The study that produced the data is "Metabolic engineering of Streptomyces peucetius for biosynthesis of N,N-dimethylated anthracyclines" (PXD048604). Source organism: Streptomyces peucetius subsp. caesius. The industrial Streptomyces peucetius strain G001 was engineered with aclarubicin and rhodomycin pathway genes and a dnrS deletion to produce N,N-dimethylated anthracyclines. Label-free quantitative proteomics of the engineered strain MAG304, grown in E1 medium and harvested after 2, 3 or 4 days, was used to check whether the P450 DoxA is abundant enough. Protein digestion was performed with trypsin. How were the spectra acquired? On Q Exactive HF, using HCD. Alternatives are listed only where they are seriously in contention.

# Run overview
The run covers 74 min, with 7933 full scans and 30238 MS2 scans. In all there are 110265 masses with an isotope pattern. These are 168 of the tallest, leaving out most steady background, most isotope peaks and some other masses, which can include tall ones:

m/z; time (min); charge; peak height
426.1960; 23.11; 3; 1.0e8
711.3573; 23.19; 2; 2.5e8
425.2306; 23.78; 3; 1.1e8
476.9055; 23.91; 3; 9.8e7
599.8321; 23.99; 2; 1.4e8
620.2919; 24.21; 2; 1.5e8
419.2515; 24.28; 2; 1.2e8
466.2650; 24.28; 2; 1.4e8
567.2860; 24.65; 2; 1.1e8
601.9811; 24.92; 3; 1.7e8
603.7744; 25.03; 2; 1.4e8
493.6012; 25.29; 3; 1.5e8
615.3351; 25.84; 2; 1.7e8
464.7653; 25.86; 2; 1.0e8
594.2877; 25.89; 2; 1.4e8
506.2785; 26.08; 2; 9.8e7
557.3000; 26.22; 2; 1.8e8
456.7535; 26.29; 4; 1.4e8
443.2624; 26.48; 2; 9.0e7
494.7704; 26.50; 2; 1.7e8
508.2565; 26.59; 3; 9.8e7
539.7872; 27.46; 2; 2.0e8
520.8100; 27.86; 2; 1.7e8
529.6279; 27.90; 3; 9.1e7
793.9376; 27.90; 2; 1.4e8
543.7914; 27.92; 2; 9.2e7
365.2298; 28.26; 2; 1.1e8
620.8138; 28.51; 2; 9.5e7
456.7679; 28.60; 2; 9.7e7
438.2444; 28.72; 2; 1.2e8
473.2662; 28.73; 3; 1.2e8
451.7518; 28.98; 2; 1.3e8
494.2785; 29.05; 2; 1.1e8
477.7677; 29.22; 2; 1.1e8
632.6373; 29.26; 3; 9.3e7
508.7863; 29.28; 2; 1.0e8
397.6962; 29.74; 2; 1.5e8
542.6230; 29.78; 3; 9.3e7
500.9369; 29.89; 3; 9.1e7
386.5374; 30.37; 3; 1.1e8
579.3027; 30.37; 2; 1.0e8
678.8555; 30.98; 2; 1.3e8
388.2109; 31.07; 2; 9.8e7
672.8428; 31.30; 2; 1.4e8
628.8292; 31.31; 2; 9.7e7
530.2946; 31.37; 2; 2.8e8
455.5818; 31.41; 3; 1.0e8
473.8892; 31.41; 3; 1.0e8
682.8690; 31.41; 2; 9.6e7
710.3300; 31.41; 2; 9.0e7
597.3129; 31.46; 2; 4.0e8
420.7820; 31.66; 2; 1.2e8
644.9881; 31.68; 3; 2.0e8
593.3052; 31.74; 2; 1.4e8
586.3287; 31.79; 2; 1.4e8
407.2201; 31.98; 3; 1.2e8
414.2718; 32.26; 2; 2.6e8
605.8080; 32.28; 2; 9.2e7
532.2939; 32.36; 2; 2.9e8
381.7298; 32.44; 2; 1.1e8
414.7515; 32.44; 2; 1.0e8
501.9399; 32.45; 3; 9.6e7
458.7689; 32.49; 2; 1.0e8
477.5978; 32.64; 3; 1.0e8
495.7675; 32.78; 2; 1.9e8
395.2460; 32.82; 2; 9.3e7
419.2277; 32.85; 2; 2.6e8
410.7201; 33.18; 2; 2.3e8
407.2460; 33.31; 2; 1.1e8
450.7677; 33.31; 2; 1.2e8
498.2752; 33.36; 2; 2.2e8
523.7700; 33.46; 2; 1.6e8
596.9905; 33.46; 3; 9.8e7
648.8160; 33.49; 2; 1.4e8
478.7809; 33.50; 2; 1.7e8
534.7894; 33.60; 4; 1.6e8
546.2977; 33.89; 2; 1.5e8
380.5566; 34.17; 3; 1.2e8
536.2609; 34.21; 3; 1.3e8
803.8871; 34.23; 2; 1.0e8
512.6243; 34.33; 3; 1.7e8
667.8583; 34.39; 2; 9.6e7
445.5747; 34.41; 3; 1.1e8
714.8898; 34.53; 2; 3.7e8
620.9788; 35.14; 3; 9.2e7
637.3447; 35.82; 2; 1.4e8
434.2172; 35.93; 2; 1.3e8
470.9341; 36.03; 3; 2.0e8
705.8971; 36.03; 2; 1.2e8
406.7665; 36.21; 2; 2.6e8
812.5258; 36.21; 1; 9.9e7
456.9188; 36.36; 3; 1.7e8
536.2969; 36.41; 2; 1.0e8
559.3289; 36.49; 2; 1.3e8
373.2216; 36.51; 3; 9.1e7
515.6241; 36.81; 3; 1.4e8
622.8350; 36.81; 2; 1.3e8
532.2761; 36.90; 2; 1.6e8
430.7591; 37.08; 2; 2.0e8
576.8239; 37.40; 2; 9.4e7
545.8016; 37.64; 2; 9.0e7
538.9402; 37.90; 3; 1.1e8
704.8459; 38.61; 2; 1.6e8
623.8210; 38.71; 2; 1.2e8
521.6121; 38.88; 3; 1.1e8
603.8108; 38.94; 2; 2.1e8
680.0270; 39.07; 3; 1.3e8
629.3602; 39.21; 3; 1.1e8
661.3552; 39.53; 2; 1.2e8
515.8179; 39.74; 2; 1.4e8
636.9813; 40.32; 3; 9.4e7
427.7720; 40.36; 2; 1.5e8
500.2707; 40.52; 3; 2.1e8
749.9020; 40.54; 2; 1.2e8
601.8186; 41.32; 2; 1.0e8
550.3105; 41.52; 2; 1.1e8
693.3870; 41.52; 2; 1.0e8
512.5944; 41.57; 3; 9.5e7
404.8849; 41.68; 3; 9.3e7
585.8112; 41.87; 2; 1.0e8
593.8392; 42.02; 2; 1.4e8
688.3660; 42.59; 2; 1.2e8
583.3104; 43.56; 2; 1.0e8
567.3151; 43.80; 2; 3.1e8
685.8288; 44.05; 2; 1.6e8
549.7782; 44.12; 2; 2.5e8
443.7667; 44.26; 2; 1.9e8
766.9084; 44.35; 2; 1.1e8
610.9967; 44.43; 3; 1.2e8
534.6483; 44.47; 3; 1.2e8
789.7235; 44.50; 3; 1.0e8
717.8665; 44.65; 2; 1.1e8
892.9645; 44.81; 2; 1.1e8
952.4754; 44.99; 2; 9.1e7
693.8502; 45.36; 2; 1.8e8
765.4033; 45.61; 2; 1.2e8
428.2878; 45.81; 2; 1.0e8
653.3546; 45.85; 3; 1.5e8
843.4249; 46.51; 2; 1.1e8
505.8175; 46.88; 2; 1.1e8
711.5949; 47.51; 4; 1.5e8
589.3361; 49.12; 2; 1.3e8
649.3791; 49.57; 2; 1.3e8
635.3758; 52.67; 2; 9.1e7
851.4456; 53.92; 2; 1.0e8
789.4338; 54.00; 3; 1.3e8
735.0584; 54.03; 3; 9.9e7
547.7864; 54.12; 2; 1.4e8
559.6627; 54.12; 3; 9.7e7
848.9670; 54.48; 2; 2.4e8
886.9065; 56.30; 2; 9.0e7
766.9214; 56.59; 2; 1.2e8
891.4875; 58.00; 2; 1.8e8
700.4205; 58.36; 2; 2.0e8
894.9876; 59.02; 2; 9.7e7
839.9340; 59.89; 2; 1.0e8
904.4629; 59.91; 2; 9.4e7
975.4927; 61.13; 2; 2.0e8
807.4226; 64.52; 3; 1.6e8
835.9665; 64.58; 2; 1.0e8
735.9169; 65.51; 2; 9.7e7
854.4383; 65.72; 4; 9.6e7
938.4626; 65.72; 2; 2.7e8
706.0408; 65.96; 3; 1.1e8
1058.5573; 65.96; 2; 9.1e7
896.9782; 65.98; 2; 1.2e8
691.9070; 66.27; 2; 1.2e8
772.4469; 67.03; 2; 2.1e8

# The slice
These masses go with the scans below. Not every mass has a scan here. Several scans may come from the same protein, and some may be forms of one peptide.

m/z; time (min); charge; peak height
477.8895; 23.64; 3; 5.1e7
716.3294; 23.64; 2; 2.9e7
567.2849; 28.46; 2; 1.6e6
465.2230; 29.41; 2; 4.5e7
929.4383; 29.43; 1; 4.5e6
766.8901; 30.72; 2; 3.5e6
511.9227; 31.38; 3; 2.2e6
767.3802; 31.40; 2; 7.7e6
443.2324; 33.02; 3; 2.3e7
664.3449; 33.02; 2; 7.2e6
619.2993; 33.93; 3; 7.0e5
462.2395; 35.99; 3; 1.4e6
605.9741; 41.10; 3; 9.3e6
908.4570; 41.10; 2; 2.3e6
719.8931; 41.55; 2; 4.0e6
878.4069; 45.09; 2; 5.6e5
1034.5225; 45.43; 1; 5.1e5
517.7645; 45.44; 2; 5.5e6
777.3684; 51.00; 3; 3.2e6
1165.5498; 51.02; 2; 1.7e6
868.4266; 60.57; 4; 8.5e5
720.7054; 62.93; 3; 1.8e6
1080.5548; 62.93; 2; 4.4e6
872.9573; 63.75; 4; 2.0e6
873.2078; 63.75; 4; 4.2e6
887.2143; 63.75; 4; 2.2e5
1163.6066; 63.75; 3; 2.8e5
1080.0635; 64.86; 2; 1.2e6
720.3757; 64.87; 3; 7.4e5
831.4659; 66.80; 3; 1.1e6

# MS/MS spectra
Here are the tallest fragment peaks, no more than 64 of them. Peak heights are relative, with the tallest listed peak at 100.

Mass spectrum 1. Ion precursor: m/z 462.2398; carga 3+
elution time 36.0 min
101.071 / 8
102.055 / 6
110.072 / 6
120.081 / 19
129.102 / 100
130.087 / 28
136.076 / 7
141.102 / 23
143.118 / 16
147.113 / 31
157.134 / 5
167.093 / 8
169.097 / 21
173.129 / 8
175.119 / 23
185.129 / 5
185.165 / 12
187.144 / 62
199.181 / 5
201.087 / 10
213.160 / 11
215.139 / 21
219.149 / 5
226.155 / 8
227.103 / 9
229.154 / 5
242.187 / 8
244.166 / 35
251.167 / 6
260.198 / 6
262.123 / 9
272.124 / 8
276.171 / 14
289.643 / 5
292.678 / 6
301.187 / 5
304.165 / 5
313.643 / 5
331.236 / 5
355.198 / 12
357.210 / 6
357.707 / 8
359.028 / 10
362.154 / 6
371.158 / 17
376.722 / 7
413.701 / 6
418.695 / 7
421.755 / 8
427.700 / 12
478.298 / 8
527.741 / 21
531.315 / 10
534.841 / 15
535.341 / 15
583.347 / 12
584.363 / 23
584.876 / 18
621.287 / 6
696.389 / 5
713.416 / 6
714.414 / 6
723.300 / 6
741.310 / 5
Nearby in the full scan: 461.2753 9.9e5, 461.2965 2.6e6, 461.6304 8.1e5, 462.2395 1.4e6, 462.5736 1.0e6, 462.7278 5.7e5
Ions assigned:
mz,ion
129.10,y1-H2O
147.11,y1
130.09,y1-NH3
527.74,b9++
371.16,b6++
427.70,b7++
531.32,y5
262.12,b4++
272.12,internal AEA
242.19,y2-H2O
357.71,y7-NH3++
167.09,a1
418.70,b7-H2O++
362.15,b6-H2O++
723.30,b6-H2O
102.06,E immonium
357.21,y7-H2O++
260.20,y2
713.42,y7-H2O
110.07,H immonium
741.31,b6
331.24,y3
Peptide: (cam)-HRDGMSLAEALK [uncertain, 40%]; H(cam)RDGMSLAEALK [outside chance, 20%]; HRD(cam)GMSLAEALK [outside chance, 5%]
Protein: Proteasome subunit alpha (prcA, A0ABY6I2K3), if the peptide is right

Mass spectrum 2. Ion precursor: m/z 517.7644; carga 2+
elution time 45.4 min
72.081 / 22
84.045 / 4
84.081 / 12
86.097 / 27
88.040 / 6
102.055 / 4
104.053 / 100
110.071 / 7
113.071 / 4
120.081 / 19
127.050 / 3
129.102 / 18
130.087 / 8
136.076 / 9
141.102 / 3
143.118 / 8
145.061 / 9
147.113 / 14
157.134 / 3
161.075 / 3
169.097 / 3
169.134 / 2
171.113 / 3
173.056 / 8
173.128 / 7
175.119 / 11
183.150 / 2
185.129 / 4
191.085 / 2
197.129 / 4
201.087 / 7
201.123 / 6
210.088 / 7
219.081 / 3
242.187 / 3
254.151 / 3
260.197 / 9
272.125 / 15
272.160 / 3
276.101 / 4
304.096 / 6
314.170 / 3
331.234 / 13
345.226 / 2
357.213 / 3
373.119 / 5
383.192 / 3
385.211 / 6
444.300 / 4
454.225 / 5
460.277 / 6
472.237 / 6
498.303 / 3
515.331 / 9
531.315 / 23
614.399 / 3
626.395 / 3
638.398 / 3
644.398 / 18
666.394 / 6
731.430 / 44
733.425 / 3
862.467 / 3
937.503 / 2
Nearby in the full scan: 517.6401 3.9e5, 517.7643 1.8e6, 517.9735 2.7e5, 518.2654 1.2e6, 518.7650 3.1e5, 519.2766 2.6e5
Ions assigned:
mz,ion
104.05,M immonium
731.43,y7
86.10,L/I immonium
531.32,y5
129.10,y1-H2O
644.40,y6
272.13,internal AEA
147.11,y1
331.23,y3
84.08,K-NH3 immonium
260.20,y2
145.06,a2
173.06,b2
130.09,y1-NH3
201.09,internal AE
173.13,internal SL-CO
460.28,y4
385.21,internal LAEA
304.10,b3
201.12,internal SL
88.04,a1
373.12,b4-H2O
102.06,E immonium
276.10,a3
185.13,internal LA
84.05,E-H2O immonium
254.15,internal SLA-H2O
219.08,internal MS
862.47,y8
314.17,internal LAE
272.16,internal SLA
157.13,internal LA-CO
242.19,y2-H2O
357.21,y7-H2O++
191.09,internal MS-CO
Peptide: DGMSLAEALK [secure, 99%]
Protein: Proteasome subunit alpha (prcA, A0ABY6I2K3)
Likely co-fragmented peptide: LRDLPAVGDVAVVAR (3+), giving y1 175.12, y3 345.23, b4 498.30, y5 515.33, y6 614.40, b6 666.39

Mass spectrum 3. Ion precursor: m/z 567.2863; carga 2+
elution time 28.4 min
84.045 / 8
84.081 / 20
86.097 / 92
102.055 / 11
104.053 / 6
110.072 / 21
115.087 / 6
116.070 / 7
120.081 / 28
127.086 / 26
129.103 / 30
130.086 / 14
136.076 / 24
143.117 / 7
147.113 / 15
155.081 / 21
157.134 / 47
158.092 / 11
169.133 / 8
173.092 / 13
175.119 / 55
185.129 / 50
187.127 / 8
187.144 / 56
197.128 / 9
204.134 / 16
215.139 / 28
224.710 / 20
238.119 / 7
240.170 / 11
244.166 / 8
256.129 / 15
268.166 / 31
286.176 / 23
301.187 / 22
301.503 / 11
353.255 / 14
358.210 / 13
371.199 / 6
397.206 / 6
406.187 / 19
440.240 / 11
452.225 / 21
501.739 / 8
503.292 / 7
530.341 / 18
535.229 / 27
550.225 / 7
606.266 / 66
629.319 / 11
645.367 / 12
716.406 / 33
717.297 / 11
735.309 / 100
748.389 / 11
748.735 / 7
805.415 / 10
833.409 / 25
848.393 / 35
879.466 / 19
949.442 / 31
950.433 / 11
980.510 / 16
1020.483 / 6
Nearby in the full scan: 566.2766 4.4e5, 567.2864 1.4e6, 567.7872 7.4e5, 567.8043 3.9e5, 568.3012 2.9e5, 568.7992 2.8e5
Ions assigned:
mz,ion
735.31,y6
86.10,L/I immonium
606.27,y5
187.14,internal TL-CO
175.12,y1
185.13,b2
157.13,a2
848.39,y7
949.44,y8
268.17,b3-H2O
215.14,internal TL
535.23,y4
286.18,b3
155.08,internal AT-H2O
406.19,y3
173.09,internal AT
717.30,y6-H2O
102.06,E immonium
158.09,y1-NH3
197.13,internal TL-H2O
501.74,y9-H2O++
84.05,E-H2O immonium
1020.48,y9
Peptide: LATLEAEC(cam)AR [secure, 99%]
Protein: VOC family protein (OGH68_33445, A0ABY6II99)
Likely co-fragmented peptide: RAGIAC(cam)FGPGK (2+), giving y1 147.11, y2 204.13, y3 301.19, y4 358.21, b6 629.32, b8 833.41

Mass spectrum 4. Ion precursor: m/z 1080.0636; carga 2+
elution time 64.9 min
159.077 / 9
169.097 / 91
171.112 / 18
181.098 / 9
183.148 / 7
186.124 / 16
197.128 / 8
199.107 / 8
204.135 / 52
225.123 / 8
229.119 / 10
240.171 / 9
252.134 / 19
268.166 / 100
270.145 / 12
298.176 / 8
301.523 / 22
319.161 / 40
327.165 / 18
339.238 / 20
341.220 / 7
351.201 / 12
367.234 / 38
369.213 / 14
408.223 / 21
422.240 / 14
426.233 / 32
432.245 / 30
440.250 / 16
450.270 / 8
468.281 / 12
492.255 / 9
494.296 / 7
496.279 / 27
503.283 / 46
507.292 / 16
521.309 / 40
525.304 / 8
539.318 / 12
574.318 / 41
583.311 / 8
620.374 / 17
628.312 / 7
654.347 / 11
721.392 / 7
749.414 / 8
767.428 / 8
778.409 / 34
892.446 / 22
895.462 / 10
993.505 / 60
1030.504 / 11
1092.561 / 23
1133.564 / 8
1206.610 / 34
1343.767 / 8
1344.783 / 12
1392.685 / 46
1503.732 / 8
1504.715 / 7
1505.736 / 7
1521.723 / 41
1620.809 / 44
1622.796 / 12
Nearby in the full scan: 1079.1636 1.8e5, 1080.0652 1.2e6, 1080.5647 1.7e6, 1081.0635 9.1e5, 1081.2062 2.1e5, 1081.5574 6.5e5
Ions assigned:
mz,ion
268.17,internal PAV
169.10,internal PA
993.51,y10
204.14,y2
1392.69,y13
503.28,y5
1620.81,y15
1521.72,y14
574.32,y6
319.16,y3
521.31,b6-H2O
367.23,internal PAVV
1206.61,y12
778.41,y8
432.25,y4
496.28,internal PAVVE
1092.56,y11
892.45,y9
252.13,internal TPA-H2O
327.17,internal GTPA
171.11,b2
620.37,b7-H2O
440.25,b5
186.12,y2-H2O
422.24,b5-H2O
369.21,b4
270.15,internal TPA
539.32,b6
351.20,b4-H2O
229.12,internal VE
181.10,internal TP-H2O
159.08,internal GT
749.41,b8-H2O
767.43,b8
1503.73,y14-H2O
199.11,internal TP
341.22,a4
721.39,y7
1504.72,y14-NH3
Peptide: IGTPAVVEWNVTNGFAALDGK [probable, 95%]

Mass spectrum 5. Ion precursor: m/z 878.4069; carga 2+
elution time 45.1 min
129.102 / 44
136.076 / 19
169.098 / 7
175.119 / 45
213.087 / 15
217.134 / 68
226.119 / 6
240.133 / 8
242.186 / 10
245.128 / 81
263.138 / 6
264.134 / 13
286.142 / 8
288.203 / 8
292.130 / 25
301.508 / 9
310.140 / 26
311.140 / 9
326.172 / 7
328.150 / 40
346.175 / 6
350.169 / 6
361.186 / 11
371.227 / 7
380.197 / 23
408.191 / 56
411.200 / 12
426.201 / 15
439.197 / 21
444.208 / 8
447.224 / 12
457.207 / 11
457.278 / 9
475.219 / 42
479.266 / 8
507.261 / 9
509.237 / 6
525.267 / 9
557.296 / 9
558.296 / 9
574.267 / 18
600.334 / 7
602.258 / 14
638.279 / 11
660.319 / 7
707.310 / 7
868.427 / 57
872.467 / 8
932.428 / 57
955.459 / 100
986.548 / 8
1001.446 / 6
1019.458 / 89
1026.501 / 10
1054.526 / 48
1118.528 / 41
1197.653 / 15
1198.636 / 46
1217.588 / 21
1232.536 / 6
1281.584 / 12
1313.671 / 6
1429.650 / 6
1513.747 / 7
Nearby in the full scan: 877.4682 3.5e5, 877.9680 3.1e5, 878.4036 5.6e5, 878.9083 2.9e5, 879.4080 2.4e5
Ions assigned:
mz,ion
955.46,y9-CH4SO
1019.46,y9
868.43,y8-CH4SO
932.43,y8
408.19,internal PFY
1054.53,y10-CH4SO
175.12,y1
475.22,b4
1118.53,y10
328.15,b3
310.14,b3-H2O
1217.59,y11-CH4SO
136.08,Y immonium
213.09,b2-H2O
1281.58,y11
447.22,a4
638.28,b5
361.19,y3
457.21,b4-H2O
507.26,internal PFYV
707.31,y6
346.18,internal TPF
1001.45,y9-H2O
350.17,internal YVS
509.24,internal TPFY
Peptide: (ac)-STPFYVSPQQAM(ox)ADR [secure, 99%]
Protein: Proteasome subunit alpha (prcA, A0ABY6I2K3)

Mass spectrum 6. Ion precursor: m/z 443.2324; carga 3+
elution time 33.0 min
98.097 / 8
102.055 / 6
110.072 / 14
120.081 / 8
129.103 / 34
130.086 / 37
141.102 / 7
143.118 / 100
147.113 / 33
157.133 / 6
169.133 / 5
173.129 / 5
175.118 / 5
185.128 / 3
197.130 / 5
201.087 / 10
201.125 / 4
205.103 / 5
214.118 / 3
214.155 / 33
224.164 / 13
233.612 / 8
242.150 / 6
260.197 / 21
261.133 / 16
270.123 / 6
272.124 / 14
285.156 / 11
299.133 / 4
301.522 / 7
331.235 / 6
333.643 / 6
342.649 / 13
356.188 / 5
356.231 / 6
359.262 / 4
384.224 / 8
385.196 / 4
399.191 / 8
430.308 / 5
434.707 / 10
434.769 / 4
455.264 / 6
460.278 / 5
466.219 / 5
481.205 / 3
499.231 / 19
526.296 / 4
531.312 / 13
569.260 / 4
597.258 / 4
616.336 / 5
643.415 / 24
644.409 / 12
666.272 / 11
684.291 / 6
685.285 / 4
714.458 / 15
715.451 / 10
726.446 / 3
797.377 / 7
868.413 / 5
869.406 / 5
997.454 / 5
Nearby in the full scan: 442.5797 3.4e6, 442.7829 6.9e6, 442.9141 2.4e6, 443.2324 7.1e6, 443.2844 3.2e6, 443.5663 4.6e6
Against scan 2, the neutral mass is about 293.16 Da heavier. Shared peaks include that scan's y1, y2, y3, y4 and y5. Moved by the same mass: that scan's b2 to 466.22 (b4 here), b3 to 597.26 (b5 here).
Ions assigned:
mz,ion
130.09,y1-NH3
129.10,y1-H2O
147.11,y1
260.20,y2
499.23,b9++
110.07,H immonium
272.12,internal AEA
342.65,b6++
531.31,y5
434.71,b8++
233.61,b4++
399.19,b7++
797.38,b7
102.06,E immonium
333.64,b6-H2O++
331.24,y3
684.29,b6
868.41,b8
460.28,y4
205.10,b3++
466.22,b4
997.45,b9
597.26,b5
569.26,a5
299.13,b5++
Peptide: HRDGMSLAEALK [secure, 99%]
Protein: Proteasome subunit alpha (prcA, A0ABY6I2K3)

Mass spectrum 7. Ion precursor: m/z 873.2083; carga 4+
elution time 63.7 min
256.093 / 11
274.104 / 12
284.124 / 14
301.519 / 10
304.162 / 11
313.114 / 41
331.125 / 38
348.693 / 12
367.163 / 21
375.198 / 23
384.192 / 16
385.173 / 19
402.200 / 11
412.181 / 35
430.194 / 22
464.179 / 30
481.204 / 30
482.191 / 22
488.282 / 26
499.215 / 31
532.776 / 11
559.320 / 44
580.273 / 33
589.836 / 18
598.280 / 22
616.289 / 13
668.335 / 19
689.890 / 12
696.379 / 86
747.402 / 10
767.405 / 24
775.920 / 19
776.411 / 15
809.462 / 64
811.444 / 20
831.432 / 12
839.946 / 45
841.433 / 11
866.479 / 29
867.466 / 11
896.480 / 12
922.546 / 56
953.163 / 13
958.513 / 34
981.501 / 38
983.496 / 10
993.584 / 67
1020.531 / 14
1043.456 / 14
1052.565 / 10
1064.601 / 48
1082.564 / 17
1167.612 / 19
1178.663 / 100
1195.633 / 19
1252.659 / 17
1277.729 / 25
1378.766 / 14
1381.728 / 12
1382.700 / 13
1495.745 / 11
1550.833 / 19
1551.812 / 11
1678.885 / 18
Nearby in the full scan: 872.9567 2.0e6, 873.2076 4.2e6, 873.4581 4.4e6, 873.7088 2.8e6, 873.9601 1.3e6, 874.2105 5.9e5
Ions assigned:
mz,ion
1178.66,y11
696.38,y6
993.58,y9
809.46,y7
922.55,y8
839.95,y17++
559.32,y5
313.11,b4-H2O
331.13,b4
412.18,b5-H2O
958.51,y28+++
499.22,b6-H2O
488.28,y4
1277.73,y12
767.41,y15-NH3++
375.20,y3
430.19,b5
598.28,b7-H2O
811.44,y16++
775.92,y15++
1550.83,y15
668.34,internal PGERVE
1678.89,y17
589.84,y11++
1378.77,y13
1020.53,y30+++
284.12,internal PGE
1382.70,b14
616.29,b7
348.69,y6++
689.89,y13++
831.43,y17-NH3++
896.48,y18++
274.10,internal GDT
256.09,internal GDT-H2O
402.20,a5
304.16,y2
747.40,y14++
Peptide: GGDTVSVPGERVEVVDTIGAGDTVNAALLHALAER isolated at M+1 [secure, 99%]

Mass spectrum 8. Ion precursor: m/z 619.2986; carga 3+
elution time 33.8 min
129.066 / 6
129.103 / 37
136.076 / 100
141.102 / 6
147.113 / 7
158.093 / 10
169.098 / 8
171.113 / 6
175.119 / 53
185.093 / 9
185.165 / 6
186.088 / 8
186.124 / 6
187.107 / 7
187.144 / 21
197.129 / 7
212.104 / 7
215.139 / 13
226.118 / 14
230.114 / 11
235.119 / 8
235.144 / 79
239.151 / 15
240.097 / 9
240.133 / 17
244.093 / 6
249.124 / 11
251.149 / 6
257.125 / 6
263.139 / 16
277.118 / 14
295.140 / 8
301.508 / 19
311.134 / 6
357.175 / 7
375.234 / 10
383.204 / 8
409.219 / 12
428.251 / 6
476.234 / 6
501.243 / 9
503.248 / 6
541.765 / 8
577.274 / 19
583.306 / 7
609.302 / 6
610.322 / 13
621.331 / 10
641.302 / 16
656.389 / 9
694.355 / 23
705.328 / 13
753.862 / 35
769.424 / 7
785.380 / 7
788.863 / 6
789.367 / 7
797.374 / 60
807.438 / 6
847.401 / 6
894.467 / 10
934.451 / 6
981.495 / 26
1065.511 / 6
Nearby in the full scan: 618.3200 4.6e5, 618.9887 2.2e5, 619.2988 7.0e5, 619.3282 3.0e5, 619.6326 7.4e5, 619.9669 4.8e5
Ions assigned:
mz,ion
136.08,Y immonium
235.14,a2
797.37,y14++
175.12,y1
753.86,y13++
577.27,y10++
641.30,y11++
263.14,b2
226.12,internal PQ
705.33,y12++
409.22,y3
158.09,y1-NH3
185.09,internal SP
383.20,y6++
169.10,internal VS-H2O
187.11,internal VS
789.37,y14-NH3++ iso1
609.30,y5
476.23,y8++
257.13,internal QQ
788.86,y14-NH3++
Peptide: YVSPQQAMADRAEYAR [secure, 99%]
Protein: Proteasome subunit alpha (prcA, A0ABY6I2K3)

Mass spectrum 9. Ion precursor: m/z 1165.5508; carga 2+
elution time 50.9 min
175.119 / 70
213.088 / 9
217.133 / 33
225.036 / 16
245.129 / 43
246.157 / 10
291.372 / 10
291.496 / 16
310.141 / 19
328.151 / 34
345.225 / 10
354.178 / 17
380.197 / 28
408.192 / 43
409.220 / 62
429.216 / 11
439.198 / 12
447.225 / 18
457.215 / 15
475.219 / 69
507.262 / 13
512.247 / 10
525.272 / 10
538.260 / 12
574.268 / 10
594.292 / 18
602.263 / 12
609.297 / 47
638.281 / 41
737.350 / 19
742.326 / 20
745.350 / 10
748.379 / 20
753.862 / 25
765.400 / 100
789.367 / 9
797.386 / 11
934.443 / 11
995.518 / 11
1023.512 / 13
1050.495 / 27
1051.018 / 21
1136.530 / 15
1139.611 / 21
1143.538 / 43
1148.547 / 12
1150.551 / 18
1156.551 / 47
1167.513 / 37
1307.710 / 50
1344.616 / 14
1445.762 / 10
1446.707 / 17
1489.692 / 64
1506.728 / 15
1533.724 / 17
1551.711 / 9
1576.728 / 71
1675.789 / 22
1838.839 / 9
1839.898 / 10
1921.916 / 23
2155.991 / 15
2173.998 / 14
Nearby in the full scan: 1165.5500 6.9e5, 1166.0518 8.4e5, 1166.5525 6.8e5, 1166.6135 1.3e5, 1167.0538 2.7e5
Relative to scan 8, the neutral mass is about 474.21 Da heavier. Recurring here: scan 8's y1, y3, y5, y13++ and y14++. Moved by the same mass: that scan's b2 to 737.35 (b6 here).
Ions assigned:
mz,ion
765.40,y6
1576.73,y14-NH3
175.12,y1
475.22,b4
1489.69,y13-NH3
409.22,y3
1156.55,precursor-H2O++
609.30,y5
245.13,internal PF
408.19,internal PFY
638.28,b5
328.15,b3
217.13,internal PF-CO
1050.50,y18++
753.86,y13++
1675.79,y15-NH3
748.38,y6-NH3
737.35,b6
310.14,b3-H2O
447.23,a4
594.29,internal PFYVS
354.18,internal PQQ
1506.73,y13
1136.53,y10-NH3
2155.99,b19
457.22,b4-H2O
507.26,internal PFYV
538.26,y4
797.39,y14++
934.44,y8-NH3
246.16,y2
745.35,y13-NH3++
1838.84,y16-NH3
213.09,b2-H2O
Peptide: (ac)-STPFYVSPQQAMADRAEYAR [secure, 99%]
Protein: Proteasome subunit alpha (prcA, A0ABY6I2K3)

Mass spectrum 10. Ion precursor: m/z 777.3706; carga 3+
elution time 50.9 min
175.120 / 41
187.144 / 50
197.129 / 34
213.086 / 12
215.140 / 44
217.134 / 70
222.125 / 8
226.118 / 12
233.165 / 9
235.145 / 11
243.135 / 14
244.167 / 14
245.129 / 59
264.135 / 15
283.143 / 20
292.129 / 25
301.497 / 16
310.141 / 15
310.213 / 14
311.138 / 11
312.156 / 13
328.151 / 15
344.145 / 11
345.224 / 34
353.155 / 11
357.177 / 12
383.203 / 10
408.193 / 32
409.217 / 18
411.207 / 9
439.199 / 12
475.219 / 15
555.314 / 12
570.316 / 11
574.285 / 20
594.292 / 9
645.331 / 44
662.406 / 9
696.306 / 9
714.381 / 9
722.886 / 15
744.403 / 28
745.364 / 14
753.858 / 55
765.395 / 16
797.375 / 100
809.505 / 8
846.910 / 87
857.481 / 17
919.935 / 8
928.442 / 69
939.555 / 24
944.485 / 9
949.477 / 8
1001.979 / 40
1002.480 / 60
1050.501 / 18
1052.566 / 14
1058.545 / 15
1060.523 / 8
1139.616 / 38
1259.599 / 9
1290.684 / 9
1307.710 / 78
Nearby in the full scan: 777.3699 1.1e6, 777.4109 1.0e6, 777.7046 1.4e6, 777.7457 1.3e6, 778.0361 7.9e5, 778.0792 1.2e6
The same neutral mass as scan 9, in a different charge state and at about the same time. The peaks in common include that scan's b3, b4, y1, y3, y6, y13++, y14++ and y18++.
Ions assigned:
mz,ion
797.38,y14++
846.91,y15++
928.44,y16++
1002.48,y17++ iso1
753.86,y13++
175.12,y1
1001.98,y17++
408.19,internal PFY
1050.50,y18++
409.22,y3
765.40,y6
310.14,b3-H2O
328.15,b3
475.22,b4
213.09,b2-H2O
383.20,y6++
594.29,internal PFYVS
919.94,y16-NH3++
Peptide: (ac)-STPFYVSPQQAMADRAEYAR [probable, 90%]
Protein: Proteasome subunit alpha (prcA, A0ABY6I2K3)
Likely co-fragmented peptide: LTLDDLSQHPAPGQLVANDIGR (3+), giving b2 215.14, y3 345.22, y6 645.33, y7 744.40, y8 857.48, y11 1139.62, y13 1307.71

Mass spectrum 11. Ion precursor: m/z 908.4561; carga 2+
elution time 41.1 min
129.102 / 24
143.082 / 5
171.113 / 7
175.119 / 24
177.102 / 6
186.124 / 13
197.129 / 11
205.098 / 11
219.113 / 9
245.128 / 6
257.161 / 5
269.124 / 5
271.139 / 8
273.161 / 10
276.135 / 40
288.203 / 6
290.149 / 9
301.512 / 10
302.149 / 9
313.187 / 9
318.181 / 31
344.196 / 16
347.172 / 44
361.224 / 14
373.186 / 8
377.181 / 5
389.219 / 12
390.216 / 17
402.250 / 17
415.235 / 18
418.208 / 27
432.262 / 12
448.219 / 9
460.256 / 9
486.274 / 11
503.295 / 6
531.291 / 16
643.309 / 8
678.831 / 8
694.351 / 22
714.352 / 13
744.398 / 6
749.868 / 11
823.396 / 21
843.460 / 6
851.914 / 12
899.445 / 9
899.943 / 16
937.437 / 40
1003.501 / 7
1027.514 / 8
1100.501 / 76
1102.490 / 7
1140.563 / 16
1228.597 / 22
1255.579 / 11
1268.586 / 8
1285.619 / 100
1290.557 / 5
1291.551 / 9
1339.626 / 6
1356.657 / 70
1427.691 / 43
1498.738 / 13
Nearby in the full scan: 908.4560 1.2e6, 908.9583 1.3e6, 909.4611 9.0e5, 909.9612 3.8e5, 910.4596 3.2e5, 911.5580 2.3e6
Ions assigned:
mz,ion
1285.62,b12
1100.50,y8
1356.66,y11
347.17,internal GFAA
1427.69,y12
276.14,internal GFA
937.44,y7
318.18,b3
175.12,y1
694.35,y5
1228.60,y9
823.40,y6
402.25,y3
899.94,precursor-NH3++
531.29,b6
361.22,a4
714.35,y12++
186.12,internal GK
1498.74,y13
851.91,y15++
432.26,a5
389.22,b4
205.10,internal GF
749.87,y13++
899.45,precursor-H2O++
460.26,b5
219.11,internal FA
290.15,internal FAA
1268.59,b12-NH3
271.14,internal AAAG
678.83,y11++
643.31,b12++
171.11,b2
177.10,internal GF-CO
1339.63,y11-NH3
503.30,a6
288.20,y2
143.08,internal AA
257.16,internal AGK
Peptide: IGFAAAGKYNEYENLR [secure, 99%]
Protein: Proteasome subunit alpha (prcA, A0ABY6I2K3)

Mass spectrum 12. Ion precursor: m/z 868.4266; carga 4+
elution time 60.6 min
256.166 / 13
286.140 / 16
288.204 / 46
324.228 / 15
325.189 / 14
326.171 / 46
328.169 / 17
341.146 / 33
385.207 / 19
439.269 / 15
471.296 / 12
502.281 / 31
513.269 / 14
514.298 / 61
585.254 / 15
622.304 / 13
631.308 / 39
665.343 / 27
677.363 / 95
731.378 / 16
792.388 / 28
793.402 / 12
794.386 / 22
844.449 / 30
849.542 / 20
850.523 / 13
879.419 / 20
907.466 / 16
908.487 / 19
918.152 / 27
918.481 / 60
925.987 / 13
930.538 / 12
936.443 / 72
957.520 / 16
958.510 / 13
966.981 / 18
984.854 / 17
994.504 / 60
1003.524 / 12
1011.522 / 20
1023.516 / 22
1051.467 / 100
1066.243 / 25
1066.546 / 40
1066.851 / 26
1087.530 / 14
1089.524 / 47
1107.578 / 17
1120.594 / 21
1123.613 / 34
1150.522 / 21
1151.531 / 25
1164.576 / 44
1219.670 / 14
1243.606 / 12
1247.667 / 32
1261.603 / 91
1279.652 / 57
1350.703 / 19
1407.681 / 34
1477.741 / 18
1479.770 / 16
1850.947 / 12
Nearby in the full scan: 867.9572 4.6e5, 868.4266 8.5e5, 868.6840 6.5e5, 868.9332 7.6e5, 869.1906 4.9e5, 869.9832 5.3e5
Ions assigned:
mz,ion
1051.47,y9
677.36,y5
1261.60,y11
936.44,y8
514.30,y4
1089.52,b11
326.17,internal PLD
288.20,y2
631.31,y11++
341.15,b4-H2O
792.39,y6
1023.52,b20++
879.42,y7
966.98,b19++
328.17,internal PMV
286.14,internal LDG
585.25,internal PLDGSD
325.19,internal PLGG
622.30,y11-H2O++
1243.61,y11-H2O
Peptide: GATEPLGGYKDPKPMVFSGLYPLDGSDYPELR isolated at M+1 [probable, 90%]

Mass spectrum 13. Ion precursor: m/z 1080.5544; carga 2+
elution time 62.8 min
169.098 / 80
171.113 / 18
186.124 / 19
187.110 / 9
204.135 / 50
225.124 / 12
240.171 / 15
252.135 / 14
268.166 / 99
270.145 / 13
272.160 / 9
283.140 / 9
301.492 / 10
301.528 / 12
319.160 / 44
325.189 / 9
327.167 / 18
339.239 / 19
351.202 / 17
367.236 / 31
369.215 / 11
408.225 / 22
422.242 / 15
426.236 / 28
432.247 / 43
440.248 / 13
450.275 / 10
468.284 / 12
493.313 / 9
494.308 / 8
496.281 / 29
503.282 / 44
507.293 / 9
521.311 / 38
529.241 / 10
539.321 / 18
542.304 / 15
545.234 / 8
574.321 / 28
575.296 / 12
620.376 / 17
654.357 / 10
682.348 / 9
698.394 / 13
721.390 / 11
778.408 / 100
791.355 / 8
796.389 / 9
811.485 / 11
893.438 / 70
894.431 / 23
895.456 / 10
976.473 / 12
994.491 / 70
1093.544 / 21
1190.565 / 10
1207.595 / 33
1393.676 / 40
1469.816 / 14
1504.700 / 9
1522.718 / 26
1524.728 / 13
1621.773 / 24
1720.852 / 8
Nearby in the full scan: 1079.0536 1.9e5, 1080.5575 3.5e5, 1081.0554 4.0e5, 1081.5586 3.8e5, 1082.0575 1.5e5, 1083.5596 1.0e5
Against scan 4, this peptide measures about 0.98 Da heavier. The peaks in common include that scan's b6, y2, y3, y4, y5, y6, y7 and y8. Shifted by that mass: that scan's y9 to 893.44, y10 to 994.49, y11 to 1093.54, y12 to 1207.60, y13 to 1393.68.
Ions assigned:
mz,ion
778.41,y8
268.17,internal PAV
169.10,internal PA
994.49,y10
893.44,y9
204.14,y2
319.16,y3
503.28,y5
432.25,y4
1393.68,y13
521.31,b6-H2O
1207.60,y12
367.24,internal PAVV
574.32,y6
1522.72,y14
1621.77,y15
1093.54,y11
186.12,y2-H2O
327.17,internal GTPA
171.11,b2
539.32,b6
351.20,b4-H2O
620.38,b7-H2O
422.24,b5-H2O
252.14,internal TPA-H2O
440.25,b5
270.15,internal TPA
976.47,y10-H2O
721.39,y7
369.22,b4
1190.57,y12-NH3
529.24,internal VEWN
187.11,y2-NH3
1504.70,y14-H2O
272.16,b3
1720.85,y16
Peptide: IGTPAVVEWNVTN(deam)GFAALDGK [secure, 99%]

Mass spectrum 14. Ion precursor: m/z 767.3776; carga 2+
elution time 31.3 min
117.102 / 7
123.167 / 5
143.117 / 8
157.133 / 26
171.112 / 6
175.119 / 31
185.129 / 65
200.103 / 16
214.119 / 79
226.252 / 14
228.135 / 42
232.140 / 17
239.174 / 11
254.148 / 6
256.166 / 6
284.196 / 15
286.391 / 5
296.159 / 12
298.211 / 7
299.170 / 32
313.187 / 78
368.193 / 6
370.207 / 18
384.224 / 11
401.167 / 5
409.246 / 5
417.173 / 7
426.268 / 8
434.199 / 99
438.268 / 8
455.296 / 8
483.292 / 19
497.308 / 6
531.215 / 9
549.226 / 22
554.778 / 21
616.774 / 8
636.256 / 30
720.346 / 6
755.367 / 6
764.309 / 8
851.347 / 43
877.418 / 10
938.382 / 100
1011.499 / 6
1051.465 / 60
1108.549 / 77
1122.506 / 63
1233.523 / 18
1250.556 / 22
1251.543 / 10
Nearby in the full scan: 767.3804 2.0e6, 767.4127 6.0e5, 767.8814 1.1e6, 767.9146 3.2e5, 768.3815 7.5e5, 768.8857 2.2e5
Ions assigned:
mz,ion
938.38,y9
434.20,y4
313.19,internal QAL
185.13,b2
1122.51,y11
1051.47,y10
851.35,y8
228.14,internal VQ
299.17,internal AVQ
175.12,y1
636.26,y6
157.13,a2
1250.56,y12
549.23,y5
483.29,b5
1233.52,y12-NH3
370.21,internal AVQA
200.10,internal QA
284.20,b3
531.22,y5-H2O
455.30,a5
143.12,internal AV-CO
616.77,y12-H2O++
764.31,y7
417.17,y4-NH3
171.11,internal AV
Peptide: LAVQALSSQSN(deam)GSDR [secure, 99%]
Protein: Proteasome subunit alpha (prcA, A0ABY6I2K3)

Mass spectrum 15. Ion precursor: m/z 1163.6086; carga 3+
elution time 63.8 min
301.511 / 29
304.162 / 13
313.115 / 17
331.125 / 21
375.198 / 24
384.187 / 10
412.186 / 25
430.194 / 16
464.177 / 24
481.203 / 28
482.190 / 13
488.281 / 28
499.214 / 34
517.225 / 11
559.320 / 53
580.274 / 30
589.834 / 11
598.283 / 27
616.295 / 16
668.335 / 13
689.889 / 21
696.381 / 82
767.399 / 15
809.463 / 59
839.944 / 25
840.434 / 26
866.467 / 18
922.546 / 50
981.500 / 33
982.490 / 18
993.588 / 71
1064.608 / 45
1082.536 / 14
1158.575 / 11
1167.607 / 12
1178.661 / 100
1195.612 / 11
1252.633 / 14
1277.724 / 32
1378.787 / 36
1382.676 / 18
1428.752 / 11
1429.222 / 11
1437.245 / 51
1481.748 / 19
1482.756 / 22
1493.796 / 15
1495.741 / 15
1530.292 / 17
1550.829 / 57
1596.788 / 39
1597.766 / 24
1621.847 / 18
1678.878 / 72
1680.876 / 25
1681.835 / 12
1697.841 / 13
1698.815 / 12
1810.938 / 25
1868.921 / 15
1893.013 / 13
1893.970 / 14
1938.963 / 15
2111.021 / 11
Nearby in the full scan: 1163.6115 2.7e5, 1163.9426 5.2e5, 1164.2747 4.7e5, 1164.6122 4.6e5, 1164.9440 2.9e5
Ions assigned:
mz,ion
1178.66,y11
696.38,y6
1678.88,y17
993.59,y9
809.46,y7
1550.83,y15
559.32,y5
1437.25,y28++
922.55,y8
1064.61,y10
1596.79,b16
1378.79,y13
499.21,b6-H2O
1277.72,y12
488.28,y4
598.28,b7-H2O
1810.94,b18
412.19,b5-H2O
839.94,y17++
375.20,y3
1482.76,b15 iso1
331.13,b4
689.89,y13++
1481.75,b15
1621.85,y16
1382.68,b14
1530.29,y30++
313.12,b4-H2O
430.19,b5
616.30,b7
1493.80,y14
1938.96,b20
767.40,y15-NH3++
1893.01,y19
1697.84,b17
668.34,internal PGERVE
304.16,y2
2111.02,b22
589.83,y11++
1428.75,y28-NH3++
517.23,b6
Peptide: GGDTVSVPGERVEVVDTIGAGDTVNAALLHALAER [secure, 99%]

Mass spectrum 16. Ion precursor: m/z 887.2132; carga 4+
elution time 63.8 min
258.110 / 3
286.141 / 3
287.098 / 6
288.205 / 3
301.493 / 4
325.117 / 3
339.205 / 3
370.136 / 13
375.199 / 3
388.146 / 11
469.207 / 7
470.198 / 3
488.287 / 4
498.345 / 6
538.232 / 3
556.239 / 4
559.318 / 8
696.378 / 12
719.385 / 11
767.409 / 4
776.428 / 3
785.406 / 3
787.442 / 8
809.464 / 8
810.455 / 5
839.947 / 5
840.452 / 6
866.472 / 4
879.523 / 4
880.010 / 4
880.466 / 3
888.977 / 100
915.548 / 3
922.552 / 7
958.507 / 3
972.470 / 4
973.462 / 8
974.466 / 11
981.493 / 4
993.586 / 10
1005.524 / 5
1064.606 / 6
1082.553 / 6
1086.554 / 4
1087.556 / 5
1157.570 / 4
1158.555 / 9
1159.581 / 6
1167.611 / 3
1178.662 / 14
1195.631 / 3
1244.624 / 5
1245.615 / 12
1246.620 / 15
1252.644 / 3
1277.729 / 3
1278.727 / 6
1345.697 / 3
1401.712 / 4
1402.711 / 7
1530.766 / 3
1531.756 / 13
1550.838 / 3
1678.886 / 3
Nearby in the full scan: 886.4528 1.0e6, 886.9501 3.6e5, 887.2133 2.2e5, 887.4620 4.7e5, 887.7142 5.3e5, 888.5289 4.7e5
Ions assigned:
mz,ion
1178.66,y11
370.14,b4-H2O
696.38,y6
388.15,b4
993.59,y9
559.32,y5
809.46,y7
922.55,y8
469.21,b5-H2O
287.10,b3
840.45,y17++ iso1
839.95,y17++
767.41,y15-NH3++
556.24,b6-H2O
488.29,y4
1678.89,y17
958.51,y28+++
375.20,y3
1277.73,y12
1550.84,y15
Peptide: (cam)-GGDTVSVPGERVEVVDTIGAGDTVNAALLHALAER [outside chance, 35%]

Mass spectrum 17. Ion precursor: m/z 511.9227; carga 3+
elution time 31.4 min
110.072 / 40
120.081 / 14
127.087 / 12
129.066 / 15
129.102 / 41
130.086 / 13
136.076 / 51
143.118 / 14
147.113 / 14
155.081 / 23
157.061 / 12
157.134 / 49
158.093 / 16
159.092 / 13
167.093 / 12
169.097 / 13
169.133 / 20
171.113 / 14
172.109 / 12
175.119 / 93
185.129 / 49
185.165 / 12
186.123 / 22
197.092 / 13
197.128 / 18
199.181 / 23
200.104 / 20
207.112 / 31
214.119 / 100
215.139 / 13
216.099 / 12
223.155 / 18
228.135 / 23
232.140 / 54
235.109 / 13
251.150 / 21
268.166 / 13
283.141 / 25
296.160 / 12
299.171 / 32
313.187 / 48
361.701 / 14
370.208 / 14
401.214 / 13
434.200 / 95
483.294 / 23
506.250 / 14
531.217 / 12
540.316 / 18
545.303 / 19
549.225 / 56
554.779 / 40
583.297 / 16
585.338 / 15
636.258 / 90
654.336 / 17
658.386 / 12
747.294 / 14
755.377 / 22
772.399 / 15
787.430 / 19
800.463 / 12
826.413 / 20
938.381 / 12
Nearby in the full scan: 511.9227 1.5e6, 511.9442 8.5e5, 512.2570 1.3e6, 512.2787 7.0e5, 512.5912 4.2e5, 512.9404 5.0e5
The same neutral mass as scan 14, in a different charge state and at about the same time. Shared peaks include scan 14's b2, b5, y1, y4, y5, y6 and y9.
Ions assigned:
mz,ion
434.20,y4
175.12,y1
636.26,y6
549.23,y5
185.13,b2
157.13,a2
313.19,internal QAL
299.17,internal AVQ
483.29,b5
158.09,y1-NH3
506.25,precursor-NH3+++
370.21,internal AVQA
747.29,y7-NH3
938.38,y9
531.22,y5-H2O
Peptide: LAVQALSSQSN(deam)GSDR [secure, 98%]
Protein: Proteasome subunit alpha (prcA, A0ABY6I2K3)

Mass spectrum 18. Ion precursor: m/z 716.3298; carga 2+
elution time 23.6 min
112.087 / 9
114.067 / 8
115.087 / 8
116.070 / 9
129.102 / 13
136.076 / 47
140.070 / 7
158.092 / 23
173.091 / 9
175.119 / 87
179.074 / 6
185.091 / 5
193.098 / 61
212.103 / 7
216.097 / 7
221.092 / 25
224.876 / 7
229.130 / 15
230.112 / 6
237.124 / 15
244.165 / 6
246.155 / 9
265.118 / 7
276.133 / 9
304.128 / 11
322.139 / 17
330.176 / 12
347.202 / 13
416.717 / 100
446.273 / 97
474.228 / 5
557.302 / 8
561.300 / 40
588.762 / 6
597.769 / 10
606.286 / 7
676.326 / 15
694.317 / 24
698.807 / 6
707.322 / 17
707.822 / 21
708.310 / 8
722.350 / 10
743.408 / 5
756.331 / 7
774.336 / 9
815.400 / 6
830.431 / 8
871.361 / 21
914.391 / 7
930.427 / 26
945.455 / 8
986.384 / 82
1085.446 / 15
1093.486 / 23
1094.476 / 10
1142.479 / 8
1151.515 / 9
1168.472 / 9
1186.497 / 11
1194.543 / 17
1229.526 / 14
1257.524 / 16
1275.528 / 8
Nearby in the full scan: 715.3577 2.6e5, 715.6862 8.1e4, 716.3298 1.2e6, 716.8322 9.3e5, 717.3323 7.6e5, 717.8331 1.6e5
Ions assigned:
mz,ion
416.72,y7++
446.27,y4
175.12,y1
986.38,b8
193.10,a2
136.08,Y immonium
561.30,y5
930.43,y8-NH3
221.09,b2
1093.49,y9-NH3
158.09,y1-NH3
707.82,precursor-NH3++
871.36,b7
1194.54,y10-NH3
322.14,b3
707.32,precursor-H2O++
237.12,internal YT-CO
676.33,y6
229.13,y2-NH3
1085.45,b9
347.20,y3
330.18,y3-NH3
1186.50,b10
304.13,b3-H2O
597.77,y10-NH3++
173.09,internal TA
112.09,R-NH3 immonium
246.16,y2
606.29,y10++
265.12,internal YT
756.33,b6
815.40,y7-NH3
474.23,y8++
Peptide: GYTYDRDDVTAR [secure, 99%]
Protein: Proteasome subunit alpha (prcA, A0ABY6I2K3)

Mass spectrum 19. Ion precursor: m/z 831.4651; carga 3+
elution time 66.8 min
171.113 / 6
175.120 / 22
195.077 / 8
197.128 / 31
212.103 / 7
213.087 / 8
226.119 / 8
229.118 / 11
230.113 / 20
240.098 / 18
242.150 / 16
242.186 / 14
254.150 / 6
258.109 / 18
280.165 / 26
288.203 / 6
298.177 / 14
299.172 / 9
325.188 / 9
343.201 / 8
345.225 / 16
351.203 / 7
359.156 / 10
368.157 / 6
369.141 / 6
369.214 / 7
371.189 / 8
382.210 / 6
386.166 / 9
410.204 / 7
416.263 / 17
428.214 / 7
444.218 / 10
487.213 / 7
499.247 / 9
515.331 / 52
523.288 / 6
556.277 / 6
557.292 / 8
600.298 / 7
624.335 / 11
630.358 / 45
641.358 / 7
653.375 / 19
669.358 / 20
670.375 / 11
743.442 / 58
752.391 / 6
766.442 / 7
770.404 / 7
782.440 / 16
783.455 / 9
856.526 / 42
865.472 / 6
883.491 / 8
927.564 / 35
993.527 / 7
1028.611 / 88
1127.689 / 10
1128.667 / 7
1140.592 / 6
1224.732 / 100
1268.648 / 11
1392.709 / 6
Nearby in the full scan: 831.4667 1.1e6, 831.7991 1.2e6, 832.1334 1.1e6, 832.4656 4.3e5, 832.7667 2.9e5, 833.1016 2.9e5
Ions assigned:
mz,ion
1224.73,y12
1028.61,y10
743.44,y7
515.33,y5
630.36,y6
856.53,y8
927.56,y9
197.13,internal PV
280.17,internal PVT-H2O
175.12,y1
669.36,b7
230.11,internal TQ
240.10,internal EQ-H2O
258.11,internal EQ
416.26,y4
345.23,y3
782.44,b8
242.15,b3
298.18,internal PVT
229.12,internal VE
1268.65,b12
359.16,internal TQE
1127.69,y11
386.17,internal QEQ
325.19,internal QPV
499.25,b5
299.17,internal QGL
343.20,a4
883.49,b9
226.12,internal QP
371.19,b4
369.21,internal PVTA
428.21,internal AVEQ
641.36,a7
487.21,internal TQEQ
212.10,internal TQ-H2O
171.11,internal AV
1140.59,b11
556.28,b6
288.20,y2
368.16,internal QEQ-H2O
865.47,b9-H2O
Peptide: AAVEQGLLTQEQPVTALLDVAGIR [secure, 99%]

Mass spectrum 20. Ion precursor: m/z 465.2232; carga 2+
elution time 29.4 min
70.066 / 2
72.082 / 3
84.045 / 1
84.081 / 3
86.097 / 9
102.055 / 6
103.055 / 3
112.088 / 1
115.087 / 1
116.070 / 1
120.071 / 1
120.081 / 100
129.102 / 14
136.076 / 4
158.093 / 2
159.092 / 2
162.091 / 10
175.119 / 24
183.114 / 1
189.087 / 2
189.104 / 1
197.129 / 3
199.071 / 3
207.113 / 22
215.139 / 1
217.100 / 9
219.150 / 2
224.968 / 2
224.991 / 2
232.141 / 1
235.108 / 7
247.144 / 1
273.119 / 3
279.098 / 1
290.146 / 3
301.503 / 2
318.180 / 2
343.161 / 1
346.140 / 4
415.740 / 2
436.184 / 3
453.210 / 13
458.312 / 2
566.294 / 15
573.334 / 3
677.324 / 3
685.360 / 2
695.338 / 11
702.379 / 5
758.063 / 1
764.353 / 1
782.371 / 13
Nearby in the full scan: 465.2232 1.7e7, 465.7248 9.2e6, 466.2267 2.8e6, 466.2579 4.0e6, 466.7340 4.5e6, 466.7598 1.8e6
Ions assigned:
mz,ion
120.08,F immonium
175.12,y1
207.11,a2
566.29,y4
453.21,y3
782.37,y6
695.34,y5
86.10,L/I immonium
217.10,b2-H2O
235.11,b2
102.06,E immonium
136.08,Y immonium
346.14,b3-H2O
677.32,y5-H2O
273.12,y2-NH3
290.15,y2
436.18,y3-NH3
158.09,y1-NH3
112.09,R-NH3 immonium
764.35,y6-H2O
279.10,internal YD
84.05,E-H2O immonium
Peptide: FSEIYDR [secure, 99%]
Protein: Proteasome subunit alpha (prcA, A0ABY6I2K3)

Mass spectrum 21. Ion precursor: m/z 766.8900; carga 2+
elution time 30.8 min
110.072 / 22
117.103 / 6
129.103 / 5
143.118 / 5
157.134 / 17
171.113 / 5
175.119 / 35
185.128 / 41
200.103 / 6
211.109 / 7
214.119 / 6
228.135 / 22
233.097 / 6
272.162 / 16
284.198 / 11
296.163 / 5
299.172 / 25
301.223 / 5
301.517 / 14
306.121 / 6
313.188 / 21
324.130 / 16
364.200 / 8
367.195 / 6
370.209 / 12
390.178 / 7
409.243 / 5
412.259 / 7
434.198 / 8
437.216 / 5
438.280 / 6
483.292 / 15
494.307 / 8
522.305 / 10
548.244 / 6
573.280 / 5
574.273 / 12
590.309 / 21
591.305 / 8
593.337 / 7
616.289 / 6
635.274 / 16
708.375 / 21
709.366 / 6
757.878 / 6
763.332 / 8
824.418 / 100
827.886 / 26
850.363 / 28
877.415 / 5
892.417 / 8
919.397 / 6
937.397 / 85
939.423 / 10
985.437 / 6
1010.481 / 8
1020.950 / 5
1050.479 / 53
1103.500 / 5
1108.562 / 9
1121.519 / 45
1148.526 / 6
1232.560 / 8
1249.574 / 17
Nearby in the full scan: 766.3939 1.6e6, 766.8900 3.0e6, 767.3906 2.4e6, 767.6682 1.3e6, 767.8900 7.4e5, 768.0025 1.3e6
Against scan 14, this peptide measures about 0.98 Da lighter. Recurring here: that scan's b2, b3, b5, y1 and y4. Shifted by that mass: that scan's y5 to 548.24, y6 to 635.27, y7 to 763.33, y8 to 850.36, y9 to 937.40.
Ions assigned:
mz,ion
937.40,y9
1050.48,y10
1121.52,y11
185.13,b2
175.12,y1
850.36,y8
299.17,internal AVQ
228.14,internal VQ
313.19,internal QAL
1249.57,y12
157.13,a2
635.27,y6
272.16,internal ALS
483.29,b5
370.21,internal AVQA
284.20,b3
434.20,y4
1232.56,y12-NH3
763.33,y7
412.26,b4
200.10,internal QA
616.29,y12-H2O++
548.24,y5
757.88,precursor-H2O++
1103.50,y11-H2O
171.11,internal AV
143.12,internal AV-CO
Peptide: LAVQALSSQSNGSDR [secure, 99%]
Protein: Proteasome subunit alpha (prcA, A0ABY6I2K3)

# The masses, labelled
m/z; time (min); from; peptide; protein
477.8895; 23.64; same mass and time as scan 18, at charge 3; GYTYDRDDVTAR; prcA
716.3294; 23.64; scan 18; GYTYDRDDVTAR; prcA
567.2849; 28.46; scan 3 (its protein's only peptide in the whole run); LATLEAEC(cam)AR; VOC family protein (A0ABY6II99) (rests on one peptide)
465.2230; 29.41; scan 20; FSEIYDR; prcA
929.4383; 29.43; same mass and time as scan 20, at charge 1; FSEIYDR; prcA
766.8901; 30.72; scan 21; LAVQALSSQSNGSDR; prcA
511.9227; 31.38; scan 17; LAVQALSSQSN(deam)GSDR; prcA
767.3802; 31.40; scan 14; LAVQALSSQSN(deam)GSDR; prcA
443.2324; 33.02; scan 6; HRDGMSLAEALK; prcA
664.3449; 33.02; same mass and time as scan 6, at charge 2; HRDGMSLAEALK; prcA
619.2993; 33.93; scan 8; YVSPQQAMADRAEYAR; prcA
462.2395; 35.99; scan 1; (cam)-HRDGMSLAEALK (only a guess); prcA, if the peptide is right
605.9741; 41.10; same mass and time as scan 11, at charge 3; IGFAAAGKYNEYENLR; prcA
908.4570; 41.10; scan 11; IGFAAAGKYNEYENLR; prcA
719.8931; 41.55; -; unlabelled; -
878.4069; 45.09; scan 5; (ac)-STPFYVSPQQAM(ox)ADR; prcA
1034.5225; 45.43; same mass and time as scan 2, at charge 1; DGMSLAEALK; prcA
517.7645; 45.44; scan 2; DGMSLAEALK; prcA
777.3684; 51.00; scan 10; (ac)-STPFYVSPQQAMADRAEYAR; prcA
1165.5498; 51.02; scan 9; (ac)-STPFYVSPQQAMADRAEYAR; prcA
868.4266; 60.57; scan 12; GATEPLGGYKDPKPMVFSGLYPLDGSDYPELR isolated at M+1; -
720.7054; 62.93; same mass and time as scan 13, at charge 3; IGTPAVVEWNVTN(deam)GFAALDGK; -
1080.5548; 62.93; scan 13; IGTPAVVEWNVTN(deam)GFAALDGK; -
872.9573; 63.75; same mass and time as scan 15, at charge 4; GGDTVSVPGERVEVVDTIGAGDTVNAALLHALAER; -
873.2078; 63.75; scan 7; GGDTVSVPGERVEVVDTIGAGDTVNAALLHALAER isolated at M+1; -
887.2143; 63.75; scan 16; (cam)-GGDTVSVPGERVEVVDTIGAGDTVNAALLHALAER (only a guess); -
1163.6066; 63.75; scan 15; GGDTVSVPGERVEVVDTIGAGDTVNAALLHALAER; -
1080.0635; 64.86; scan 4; IGTPAVVEWNVTNGFAALDGK; -
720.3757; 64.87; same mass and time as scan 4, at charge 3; IGTPAVVEWNVTNGFAALDGK; -
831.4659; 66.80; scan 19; AAVEQGLLTQEQPVTALLDVAGIR; -

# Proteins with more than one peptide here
- Scans 2, 5, 6, 8, 9, 10, 11, 14, 17, 18, 20 and 21: 9 peptides of Proteasome subunit alpha (prcA, A0ABY6I2K3). These scans cover residues 2-21, 53-75, 86-97 and 170-196 of its 277 residues. Scan 1 may belong here too.